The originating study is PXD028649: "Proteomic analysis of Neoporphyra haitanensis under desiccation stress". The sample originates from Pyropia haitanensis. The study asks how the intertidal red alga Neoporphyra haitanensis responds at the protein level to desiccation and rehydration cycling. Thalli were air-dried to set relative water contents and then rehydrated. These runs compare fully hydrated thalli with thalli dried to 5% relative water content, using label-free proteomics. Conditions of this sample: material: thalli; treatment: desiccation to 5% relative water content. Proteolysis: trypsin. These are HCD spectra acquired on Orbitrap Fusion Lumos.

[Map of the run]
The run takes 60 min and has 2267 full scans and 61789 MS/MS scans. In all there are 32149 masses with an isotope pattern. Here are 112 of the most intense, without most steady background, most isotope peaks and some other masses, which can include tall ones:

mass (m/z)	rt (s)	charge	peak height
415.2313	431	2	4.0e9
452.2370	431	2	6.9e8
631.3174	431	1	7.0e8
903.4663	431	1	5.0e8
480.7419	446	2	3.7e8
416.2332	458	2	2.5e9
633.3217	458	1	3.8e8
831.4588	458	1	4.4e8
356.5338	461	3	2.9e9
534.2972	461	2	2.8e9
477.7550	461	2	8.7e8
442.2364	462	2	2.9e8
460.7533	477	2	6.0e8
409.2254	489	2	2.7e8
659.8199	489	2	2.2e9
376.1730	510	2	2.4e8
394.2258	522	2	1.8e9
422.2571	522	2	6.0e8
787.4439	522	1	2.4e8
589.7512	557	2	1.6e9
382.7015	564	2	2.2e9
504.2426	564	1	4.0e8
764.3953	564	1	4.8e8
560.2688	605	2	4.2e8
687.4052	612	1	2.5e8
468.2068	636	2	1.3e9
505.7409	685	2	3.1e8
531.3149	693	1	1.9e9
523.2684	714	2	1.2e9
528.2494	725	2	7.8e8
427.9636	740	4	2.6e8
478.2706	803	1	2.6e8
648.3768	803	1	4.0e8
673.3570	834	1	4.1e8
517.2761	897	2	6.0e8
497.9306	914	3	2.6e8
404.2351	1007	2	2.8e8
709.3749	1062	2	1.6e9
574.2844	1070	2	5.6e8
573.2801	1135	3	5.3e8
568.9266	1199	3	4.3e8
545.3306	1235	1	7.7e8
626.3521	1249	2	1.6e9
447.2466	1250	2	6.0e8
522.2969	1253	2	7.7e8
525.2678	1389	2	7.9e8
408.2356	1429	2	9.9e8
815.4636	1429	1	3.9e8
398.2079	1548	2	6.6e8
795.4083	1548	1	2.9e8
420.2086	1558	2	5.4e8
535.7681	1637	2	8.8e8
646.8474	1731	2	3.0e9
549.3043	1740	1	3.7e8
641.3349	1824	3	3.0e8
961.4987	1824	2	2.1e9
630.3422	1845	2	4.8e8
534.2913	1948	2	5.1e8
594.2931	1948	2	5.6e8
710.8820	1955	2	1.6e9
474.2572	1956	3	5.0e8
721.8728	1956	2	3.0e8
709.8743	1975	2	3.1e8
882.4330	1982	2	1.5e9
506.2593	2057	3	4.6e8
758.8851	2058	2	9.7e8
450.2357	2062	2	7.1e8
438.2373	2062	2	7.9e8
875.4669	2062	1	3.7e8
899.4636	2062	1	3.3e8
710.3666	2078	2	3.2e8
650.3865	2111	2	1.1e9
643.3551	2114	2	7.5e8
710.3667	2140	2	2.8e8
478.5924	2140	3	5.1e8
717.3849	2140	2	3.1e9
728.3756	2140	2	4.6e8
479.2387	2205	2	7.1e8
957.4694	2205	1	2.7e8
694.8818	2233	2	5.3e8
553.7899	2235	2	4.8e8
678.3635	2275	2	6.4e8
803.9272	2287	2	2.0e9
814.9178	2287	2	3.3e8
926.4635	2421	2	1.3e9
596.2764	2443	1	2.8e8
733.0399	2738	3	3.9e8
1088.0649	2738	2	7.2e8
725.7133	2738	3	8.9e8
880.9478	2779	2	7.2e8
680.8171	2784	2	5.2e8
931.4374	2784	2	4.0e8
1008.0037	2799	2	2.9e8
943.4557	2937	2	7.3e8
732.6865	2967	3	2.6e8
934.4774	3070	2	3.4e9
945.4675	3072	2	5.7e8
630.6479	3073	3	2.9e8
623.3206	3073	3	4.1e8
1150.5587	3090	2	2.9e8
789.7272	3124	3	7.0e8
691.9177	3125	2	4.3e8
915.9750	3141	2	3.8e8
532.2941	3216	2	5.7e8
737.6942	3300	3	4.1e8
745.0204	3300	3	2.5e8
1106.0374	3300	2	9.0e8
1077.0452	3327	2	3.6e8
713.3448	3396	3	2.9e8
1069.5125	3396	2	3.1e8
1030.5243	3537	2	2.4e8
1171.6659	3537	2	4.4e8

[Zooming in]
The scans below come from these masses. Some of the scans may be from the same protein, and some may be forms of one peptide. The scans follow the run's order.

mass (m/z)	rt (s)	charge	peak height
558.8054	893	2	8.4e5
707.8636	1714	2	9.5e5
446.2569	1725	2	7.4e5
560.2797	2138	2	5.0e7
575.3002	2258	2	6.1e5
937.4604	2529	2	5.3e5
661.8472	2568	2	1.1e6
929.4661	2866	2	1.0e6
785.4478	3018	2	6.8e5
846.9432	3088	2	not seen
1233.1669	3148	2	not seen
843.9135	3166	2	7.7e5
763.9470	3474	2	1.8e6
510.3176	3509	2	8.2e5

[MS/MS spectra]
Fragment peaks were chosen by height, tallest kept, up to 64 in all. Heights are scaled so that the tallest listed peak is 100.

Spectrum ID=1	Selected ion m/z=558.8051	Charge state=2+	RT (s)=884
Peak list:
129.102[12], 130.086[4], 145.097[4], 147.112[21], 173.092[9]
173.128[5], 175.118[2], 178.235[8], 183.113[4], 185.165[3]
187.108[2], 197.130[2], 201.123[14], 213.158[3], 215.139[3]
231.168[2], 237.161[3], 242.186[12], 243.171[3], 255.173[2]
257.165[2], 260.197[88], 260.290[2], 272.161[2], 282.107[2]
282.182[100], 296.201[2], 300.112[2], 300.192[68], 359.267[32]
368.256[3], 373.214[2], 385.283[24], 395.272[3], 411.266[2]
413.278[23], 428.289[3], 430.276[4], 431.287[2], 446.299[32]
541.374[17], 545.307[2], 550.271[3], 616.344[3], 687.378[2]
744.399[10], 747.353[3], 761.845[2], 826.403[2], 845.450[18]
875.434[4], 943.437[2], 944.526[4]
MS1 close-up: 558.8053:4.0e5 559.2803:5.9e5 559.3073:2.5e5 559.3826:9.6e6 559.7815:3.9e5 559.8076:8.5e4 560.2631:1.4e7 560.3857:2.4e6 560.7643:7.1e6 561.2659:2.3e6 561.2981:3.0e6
ID: TAVTGAADGVVR
Conf.: probable, 90%
Source protein: Uncharacterized protein (I4F81_008845, A0ACC3C7X8, Pyropia yezoensis)
Assigned peaks: {"a(2)": 145.097, "b(2)": 173.092, "y(1)": 175.118, "y(2)-NH3": 257.165, "b(3)": 272.161, "b(4)": 373.214, "y(4)": 430.276, "y(5)": 545.307, "y(6)": 616.344, "y(7)": 687.378, "y(8)": 744.399, "y(9)": 845.450, "y(10)": 944.526}

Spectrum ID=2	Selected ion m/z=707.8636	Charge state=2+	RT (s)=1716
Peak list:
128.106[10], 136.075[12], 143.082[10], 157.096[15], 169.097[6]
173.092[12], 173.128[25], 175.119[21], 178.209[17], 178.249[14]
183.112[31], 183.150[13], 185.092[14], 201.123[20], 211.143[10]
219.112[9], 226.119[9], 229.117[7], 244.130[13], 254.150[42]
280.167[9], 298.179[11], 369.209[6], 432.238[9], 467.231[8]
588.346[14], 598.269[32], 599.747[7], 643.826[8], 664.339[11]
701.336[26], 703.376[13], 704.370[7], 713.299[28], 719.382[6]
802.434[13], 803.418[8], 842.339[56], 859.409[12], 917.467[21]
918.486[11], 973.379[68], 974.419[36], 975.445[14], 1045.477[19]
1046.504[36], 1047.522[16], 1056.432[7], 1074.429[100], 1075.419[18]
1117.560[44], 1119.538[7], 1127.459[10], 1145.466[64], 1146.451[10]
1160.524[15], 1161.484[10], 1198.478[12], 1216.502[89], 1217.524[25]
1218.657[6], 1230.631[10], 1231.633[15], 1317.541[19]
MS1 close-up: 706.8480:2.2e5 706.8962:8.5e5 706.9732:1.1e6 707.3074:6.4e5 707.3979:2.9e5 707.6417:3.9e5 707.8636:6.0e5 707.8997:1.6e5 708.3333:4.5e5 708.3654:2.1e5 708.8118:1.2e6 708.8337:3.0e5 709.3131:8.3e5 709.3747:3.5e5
ID: SPIAEDVDTGALAR
Conf.: secure, 99%
Source protein: Uncharacterized protein (I4F81_004999, A0ACC3BWU2, Pyropia yezoensis)
Assigned peaks: {"a(2)": 157.096, "y(1)": 175.119, "b(2)": 185.092, "b(3)-H2O": 280.167, "b(3)": 298.179, "b(4)": 369.209, "y(6)": 588.346, "y(13)++": 664.339, "y(7)": 703.376, "y(8)": 802.434, "y(9)": 917.467, "y(10)": 1046.504, "y(11)": 1117.560, "y(12)": 1230.631, "y(12) isotope": 1231.633}

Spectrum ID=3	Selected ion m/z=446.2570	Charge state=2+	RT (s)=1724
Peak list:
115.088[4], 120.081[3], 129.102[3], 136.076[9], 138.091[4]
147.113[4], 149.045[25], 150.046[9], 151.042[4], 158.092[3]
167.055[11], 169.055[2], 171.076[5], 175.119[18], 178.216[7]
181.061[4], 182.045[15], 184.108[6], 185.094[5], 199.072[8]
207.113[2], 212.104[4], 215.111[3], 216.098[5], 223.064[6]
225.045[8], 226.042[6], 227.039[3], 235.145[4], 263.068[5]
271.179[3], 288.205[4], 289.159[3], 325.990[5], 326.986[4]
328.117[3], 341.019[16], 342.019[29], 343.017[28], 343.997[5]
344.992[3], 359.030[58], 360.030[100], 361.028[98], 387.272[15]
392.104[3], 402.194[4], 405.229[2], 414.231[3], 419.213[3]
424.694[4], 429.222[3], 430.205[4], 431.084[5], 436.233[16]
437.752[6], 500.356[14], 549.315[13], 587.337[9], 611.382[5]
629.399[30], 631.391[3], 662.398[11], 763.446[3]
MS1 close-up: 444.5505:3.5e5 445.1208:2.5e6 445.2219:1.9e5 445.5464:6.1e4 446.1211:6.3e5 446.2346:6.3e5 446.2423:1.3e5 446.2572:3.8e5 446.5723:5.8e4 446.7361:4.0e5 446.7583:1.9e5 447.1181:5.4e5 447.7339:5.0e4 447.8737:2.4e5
ID: QTLLFNR
Conf.: probable, 90%
Source protein: Uncharacterized protein (I4F81_008869, A0ACC3C8T5, Pyropia yezoensis)
Assigned peaks: {"immonium F": 120.081, "y(1)-NH3": 158.092, "y(1)": 175.119, "b(2)-H2O": 212.104, "y(2)": 289.159, "y(3)": 436.233, "y(4)": 549.315, "y(5)": 662.398, "y(6)": 763.446}

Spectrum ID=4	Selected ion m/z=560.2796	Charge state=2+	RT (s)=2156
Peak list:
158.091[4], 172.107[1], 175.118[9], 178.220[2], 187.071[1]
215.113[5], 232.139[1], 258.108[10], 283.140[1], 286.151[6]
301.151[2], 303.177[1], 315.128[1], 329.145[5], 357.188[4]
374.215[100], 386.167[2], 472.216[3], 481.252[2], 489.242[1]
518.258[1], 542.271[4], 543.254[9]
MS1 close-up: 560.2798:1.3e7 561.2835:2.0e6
ID: SASAERGSAAGR
Conf.: favoured, 75%
Competing matches: anything else [outside chance, 25%]
Source protein: Uncharacterized protein (I4F81_005465, A0ACC3BYH8, Pyropia yezoensis), if the peptide is right
Assigned peaks: {"y(1)-NH3": 158.091, "y(1)": 175.118, "y(2)-NH3": 215.113, "y(2)": 232.139, "y(3)-NH3": 286.151, "y(3)": 303.177, "y(4)-NH3": 357.188, "y(4)": 374.215, "y(10)++": 481.252, "y(6)": 518.258}

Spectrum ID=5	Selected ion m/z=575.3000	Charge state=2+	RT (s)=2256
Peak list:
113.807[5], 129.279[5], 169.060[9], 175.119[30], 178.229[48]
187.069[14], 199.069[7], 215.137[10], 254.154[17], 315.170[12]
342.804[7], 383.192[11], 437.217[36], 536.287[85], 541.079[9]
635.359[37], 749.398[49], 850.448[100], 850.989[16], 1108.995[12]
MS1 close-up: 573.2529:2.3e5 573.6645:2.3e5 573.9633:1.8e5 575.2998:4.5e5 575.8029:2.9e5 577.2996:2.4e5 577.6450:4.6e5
ID: EGITNVVFDR
Conf.: secure, 99%
Source protein: Large ribosomal subunit protein uL18c (rpl18, M9PRS6, Pyropia haitanensis)
Assigned peaks: {"b(2)-H2O": 169.060, "y(1)": 175.119, "b(2)": 187.069, "int(TNV)": 315.170, "b(4)-H2O": 383.192, "y(3)": 437.217, "y(4)": 536.287, "y(5)": 635.359, "y(6)": 749.398, "y(7)": 850.448}

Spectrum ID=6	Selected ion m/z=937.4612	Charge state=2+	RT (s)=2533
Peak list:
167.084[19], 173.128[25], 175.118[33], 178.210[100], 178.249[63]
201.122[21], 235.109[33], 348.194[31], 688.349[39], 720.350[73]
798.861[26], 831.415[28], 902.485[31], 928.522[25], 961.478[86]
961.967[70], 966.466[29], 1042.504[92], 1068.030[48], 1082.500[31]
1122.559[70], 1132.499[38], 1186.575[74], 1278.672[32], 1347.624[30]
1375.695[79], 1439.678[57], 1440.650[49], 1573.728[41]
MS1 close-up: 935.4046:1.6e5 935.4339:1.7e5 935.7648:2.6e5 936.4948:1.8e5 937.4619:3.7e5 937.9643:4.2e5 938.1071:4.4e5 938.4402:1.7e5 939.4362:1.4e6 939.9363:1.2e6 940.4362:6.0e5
ID: SLFSPGVGYNATSSALM(ox)R
Conf.: probable, 90%
Source protein: Uncharacterized protein (I4F81_001699, A0ACC3BNN6, Pyropia yezoensis)
Assigned peaks: {"a(2)": 173.128, "y(1)": 175.118, "b(2)": 201.122, "b(3)": 348.194, "y(14)-CH4SO++": 688.349, "y(14)++": 720.350, "y(9)": 966.466, "y(11)-CH4SO": 1122.559, "y(14)-CH4SO": 1375.695, "b(15)": 1439.678}

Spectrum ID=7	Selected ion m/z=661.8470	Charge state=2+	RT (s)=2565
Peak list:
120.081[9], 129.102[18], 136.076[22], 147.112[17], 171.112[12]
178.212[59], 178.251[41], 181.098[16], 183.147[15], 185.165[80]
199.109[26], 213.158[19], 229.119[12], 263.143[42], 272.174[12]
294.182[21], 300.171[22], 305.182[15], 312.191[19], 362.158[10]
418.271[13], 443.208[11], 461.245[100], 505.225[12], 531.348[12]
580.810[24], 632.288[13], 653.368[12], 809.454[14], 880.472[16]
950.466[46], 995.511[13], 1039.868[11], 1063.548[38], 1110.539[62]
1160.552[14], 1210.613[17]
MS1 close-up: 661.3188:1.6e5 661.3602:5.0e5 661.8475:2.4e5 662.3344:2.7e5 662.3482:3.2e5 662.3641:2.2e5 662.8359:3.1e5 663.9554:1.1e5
ID: LVDDAYDILASK
Conf.: secure, 99%
Source protein: Uncharacterized protein (I4F81_002629, A0ACC3BR98, Pyropia yezoensis)
Assigned peaks: {"y(1)-H2O": 129.102, "immonium Y": 136.076, "y(1)": 147.112, "a(2)": 185.165, "b(2)": 213.158, "y(3)": 305.182, "y(4)": 418.271, "b(4)": 443.208, "y(5)": 531.348, "y(7)": 809.454, "y(8)": 880.472, "y(9)": 995.511, "y(10)": 1110.539}

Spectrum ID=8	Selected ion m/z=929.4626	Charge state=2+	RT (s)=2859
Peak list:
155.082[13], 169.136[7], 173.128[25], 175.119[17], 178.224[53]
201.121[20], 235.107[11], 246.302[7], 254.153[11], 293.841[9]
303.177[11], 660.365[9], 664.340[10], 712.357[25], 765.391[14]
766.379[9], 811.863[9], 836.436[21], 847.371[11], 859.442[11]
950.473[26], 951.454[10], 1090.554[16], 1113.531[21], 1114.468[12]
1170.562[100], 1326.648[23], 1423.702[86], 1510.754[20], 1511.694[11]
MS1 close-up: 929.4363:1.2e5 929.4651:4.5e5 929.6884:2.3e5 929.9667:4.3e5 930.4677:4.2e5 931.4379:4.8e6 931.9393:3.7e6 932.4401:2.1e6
Against scan 6, the neutral mass is about 16.00 Da lighter. Recurring here: scan 6's b(2) and y(1). Moved by the same mass, divided by the ion's charge: that scan's y(9) to 950.473, y(14)++ to 712.357.
ID: SLFSPGVGYNATSSALMR
Conf.: secure, 99%
Source protein: Uncharacterized protein (I4F81_001699, A0ACC3BNN6, Pyropia yezoensis)
Assigned peaks: {"int(PG)": 155.082, "a(2)": 173.128, "y(1)": 175.119, "b(2)": 201.121, "int(FS)": 235.107, "y(6)": 664.340, "y(14)++": 712.357, "y(7)": 765.391, "y(8)": 836.436, "y(9)": 950.473, "y(10)": 1113.531, "y(11)": 1170.562, "y(13)": 1326.648, "y(14)": 1423.702, "y(15)": 1510.754}

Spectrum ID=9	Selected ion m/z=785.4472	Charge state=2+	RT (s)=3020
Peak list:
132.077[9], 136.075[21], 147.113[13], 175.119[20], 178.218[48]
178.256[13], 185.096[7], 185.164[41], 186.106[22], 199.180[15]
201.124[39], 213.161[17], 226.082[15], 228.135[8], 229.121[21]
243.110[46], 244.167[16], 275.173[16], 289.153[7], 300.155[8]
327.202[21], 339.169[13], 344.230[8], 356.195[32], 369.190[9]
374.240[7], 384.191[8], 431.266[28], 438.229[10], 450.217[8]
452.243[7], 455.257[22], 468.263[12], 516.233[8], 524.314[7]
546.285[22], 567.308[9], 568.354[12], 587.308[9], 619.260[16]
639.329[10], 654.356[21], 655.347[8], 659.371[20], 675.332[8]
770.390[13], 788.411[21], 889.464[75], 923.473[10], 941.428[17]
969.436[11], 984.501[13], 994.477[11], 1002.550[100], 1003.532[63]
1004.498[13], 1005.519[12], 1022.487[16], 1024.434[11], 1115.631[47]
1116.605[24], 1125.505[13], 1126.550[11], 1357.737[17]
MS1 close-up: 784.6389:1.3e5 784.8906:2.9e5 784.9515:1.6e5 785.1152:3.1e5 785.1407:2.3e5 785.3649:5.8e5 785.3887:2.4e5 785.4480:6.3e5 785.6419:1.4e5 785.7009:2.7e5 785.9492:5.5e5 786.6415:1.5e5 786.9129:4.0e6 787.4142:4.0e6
ID: VINQILTEIDGVGAK
Conf.: secure, 99%
Source protein: Uncharacterized protein (I4F81_004999, A0ACC3BWU2, Pyropia yezoensis)
Assigned peaks: {"y(1)": 147.113, "a(2)": 185.164, "y(2)-NH3": 201.124, "b(2)": 213.161, "int(IN)": 228.135, "int(NQ)": 243.110, "y(3)": 275.173, "b(3)": 327.202, "int(INQ)": 356.195, "y(4)": 374.240, "y(5)": 431.266, "b(4)-NH3": 438.229, "b(4)": 455.257, "y(6)": 546.285, "b(5)": 568.354, "y(7)": 659.371, "y(8)-H2O": 770.390, "y(8)": 788.411, "y(9)": 889.464, "y(10)": 1002.550, "y(11)": 1115.631, "y(13)": 1357.737}

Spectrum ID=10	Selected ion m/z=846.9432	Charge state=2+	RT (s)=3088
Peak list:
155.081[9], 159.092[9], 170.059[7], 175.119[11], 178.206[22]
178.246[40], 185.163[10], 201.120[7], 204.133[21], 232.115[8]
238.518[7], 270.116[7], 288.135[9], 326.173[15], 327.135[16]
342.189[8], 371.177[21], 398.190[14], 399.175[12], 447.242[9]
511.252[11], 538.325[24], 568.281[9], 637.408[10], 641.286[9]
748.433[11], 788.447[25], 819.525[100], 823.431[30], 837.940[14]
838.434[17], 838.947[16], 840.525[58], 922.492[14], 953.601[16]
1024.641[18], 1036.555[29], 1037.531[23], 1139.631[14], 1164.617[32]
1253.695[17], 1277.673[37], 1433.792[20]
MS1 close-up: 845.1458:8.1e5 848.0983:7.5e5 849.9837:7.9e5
ID: QMGVLQNVATEYLAR
Conf.: secure, 99%
Source protein: Uncharacterized protein (I4F81_008869, A0ACC3C8T5, Pyropia yezoensis)
Assigned peaks: {"y(1)": 175.119, "a(2)": 232.115, "int(MGV)": 288.135, "b(4)-H2O": 398.190, "b(4)-NH3": 399.175, "y(7)": 823.431, "prec-H2O++": 837.940, "prec-NH3++": 838.434, "y(8)": 922.492, "y(9)": 1036.555, "y(10)": 1164.617, "y(11)": 1277.673, "y(13)": 1433.792}

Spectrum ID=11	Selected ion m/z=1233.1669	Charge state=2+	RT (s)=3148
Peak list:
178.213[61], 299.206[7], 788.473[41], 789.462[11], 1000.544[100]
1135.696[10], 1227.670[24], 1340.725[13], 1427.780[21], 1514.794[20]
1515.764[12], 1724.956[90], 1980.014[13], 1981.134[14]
ID: AVLSDPSAPLSSINIPDGATVSVVR
Conf.: probable, 90%
Source protein: Uncharacterized protein (I4F81_008869, A0ACC3C8T5, Pyropia yezoensis)
Assigned peaks: {"y(8)": 788.473, "y(10)": 1000.544, "y(12)": 1227.670, "y(14)": 1427.780, "y(15)": 1514.794, "y(17)": 1724.956}

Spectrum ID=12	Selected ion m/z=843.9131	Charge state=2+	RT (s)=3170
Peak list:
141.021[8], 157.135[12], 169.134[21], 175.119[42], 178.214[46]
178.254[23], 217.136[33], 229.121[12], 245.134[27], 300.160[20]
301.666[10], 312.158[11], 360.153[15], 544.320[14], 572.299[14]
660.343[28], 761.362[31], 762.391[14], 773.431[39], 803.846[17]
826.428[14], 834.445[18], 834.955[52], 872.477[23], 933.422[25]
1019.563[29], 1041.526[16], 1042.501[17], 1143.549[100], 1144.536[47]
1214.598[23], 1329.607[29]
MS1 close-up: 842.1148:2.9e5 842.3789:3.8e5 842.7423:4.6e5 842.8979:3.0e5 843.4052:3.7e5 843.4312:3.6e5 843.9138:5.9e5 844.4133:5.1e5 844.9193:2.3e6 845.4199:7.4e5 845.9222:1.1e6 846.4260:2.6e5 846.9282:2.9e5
ID: LMLDAPLGDWSTPDR
Conf.: secure, 99%
Source protein: Uncharacterized protein (I4F81_002629, A0ACC3BR98, Pyropia yezoensis)
Assigned peaks: {"y(1)": 175.119, "a(2)": 217.136, "b(2)": 245.134, "y(6)": 761.362, "y(8)": 933.422, "y(10)": 1143.549, "y(11)": 1214.598, "y(12)": 1329.607}

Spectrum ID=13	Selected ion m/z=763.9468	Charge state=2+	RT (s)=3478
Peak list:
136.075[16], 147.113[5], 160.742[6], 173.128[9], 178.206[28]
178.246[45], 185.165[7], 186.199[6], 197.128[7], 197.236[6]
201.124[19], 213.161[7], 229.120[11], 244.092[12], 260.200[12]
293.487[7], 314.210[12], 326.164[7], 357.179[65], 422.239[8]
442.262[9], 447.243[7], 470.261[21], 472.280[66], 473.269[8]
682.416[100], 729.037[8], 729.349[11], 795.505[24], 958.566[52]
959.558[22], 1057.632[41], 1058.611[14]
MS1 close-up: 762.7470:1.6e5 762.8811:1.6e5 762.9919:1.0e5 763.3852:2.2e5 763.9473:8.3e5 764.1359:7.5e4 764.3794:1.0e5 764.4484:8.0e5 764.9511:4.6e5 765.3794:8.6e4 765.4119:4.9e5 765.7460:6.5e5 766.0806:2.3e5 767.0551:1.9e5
ID: LDQLVYIPLPDLK
Conf.: secure, 99%
Source protein: Uncharacterized protein (I4F81_004999, A0ACC3BWU2, Pyropia yezoensis)
Assigned peaks: {"immonium Y": 136.075, "y(1)": 147.113, "int(LV-CO)": 185.165, "a(2)": 201.124, "int(LV)": 213.161, "b(2)": 229.120, "int(DQ)": 244.092, "y(2)": 260.200, "b(3)": 357.179, "b(4)": 470.261, "y(4)": 472.280, "y(6)": 682.416, "y(7)": 795.505, "y(8)": 958.566, "y(9)": 1057.632}

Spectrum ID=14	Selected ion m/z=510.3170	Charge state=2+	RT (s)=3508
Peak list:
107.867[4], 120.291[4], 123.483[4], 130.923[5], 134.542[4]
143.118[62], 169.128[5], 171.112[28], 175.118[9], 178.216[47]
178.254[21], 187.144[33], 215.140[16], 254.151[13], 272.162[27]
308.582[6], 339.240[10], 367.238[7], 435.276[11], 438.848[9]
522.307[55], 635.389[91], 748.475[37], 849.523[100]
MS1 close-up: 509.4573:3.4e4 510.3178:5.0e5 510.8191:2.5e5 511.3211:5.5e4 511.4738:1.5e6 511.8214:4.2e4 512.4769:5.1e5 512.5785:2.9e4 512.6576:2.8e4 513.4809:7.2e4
ID: AVTLLSFLR
Conf.: secure, 99%
Source protein: Uncharacterized protein (I4F81_001699, A0ACC3BNN6, Pyropia yezoensis)
Assigned peaks: {"a(2)": 143.118, "b(2)": 171.112, "y(1)": 175.118, "int(TL-CO)": 187.144, "int(TL)": 215.140, "b(3)-H2O": 254.151, "b(3)": 272.162, "b(4)-H2O": 367.238, "y(3)": 435.276, "y(4)": 522.307, "y(5)": 635.389, "y(6)": 748.475, "y(7)": 849.523}

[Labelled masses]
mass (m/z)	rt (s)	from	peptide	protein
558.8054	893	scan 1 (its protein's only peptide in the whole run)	TAVTGAADGVVR	Uncharacterized protein (A0ACC3C7X8) (rests on one peptide)
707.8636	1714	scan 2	SPIAEDVDTGALAR	Uncharacterized protein (A0ACC3BWU2)
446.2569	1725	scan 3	QTLLFNR	Uncharacterized protein (A0ACC3C8T5)
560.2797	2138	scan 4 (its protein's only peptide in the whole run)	SASAERGSAAGR (uncertain)	Uncharacterized protein (A0ACC3BYH8), if the peptide is right (rests on one peptide)
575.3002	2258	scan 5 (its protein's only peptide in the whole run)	EGITNVVFDR	rpl18 (rests on one peptide)
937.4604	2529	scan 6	SLFSPGVGYNATSSALM(ox)R	Uncharacterized protein (A0ACC3BNN6)
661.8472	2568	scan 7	LVDDAYDILASK	Uncharacterized protein (A0ACC3BR98)
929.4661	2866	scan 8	SLFSPGVGYNATSSALMR	Uncharacterized protein (A0ACC3BNN6)
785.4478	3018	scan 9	VINQILTEIDGVGAK	Uncharacterized protein (A0ACC3BWU2)
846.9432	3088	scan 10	QMGVLQNVATEYLAR	Uncharacterized protein (A0ACC3C8T5)
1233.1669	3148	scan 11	AVLSDPSAPLSSINIPDGATVSVVR	Uncharacterized protein (A0ACC3C8T5)
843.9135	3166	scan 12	LMLDAPLGDWSTPDR	Uncharacterized protein (A0ACC3BR98)
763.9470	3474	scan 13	LDQLVYIPLPDLK	Uncharacterized protein (A0ACC3BWU2)
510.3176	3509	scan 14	AVTLLSFLR	Uncharacterized protein (A0ACC3BNN6)

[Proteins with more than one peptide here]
- Scans 2, 9 and 13: 3 peptides of Uncharacterized protein (I4F81_004999, A0ACC3BWU2, Pyropia yezoensis). These scans cover residues 618-632, 657-669 and 682-695 of its 849 residues.
- Scans 3, 10 and 11: 3 peptides of Uncharacterized protein (I4F81_008869, A0ACC3C8T5, Pyropia yezoensis). These scans cover residues 43-74 and 397-411 of its 576 residues.
- Scans 6, 8 and 14: 2 peptides of Uncharacterized protein (I4F81_001699, A0ACC3BNN6, Pyropia yezoensis). These scans cover residues 61-69 and 73-90 of its 244 residues.
- Scans 7 and 12: 2 peptides of Uncharacterized protein (I4F81_002629, A0ACC3BR98, Pyropia yezoensis). These scans cover residues 246-257 and 402-416 of its 450 residues.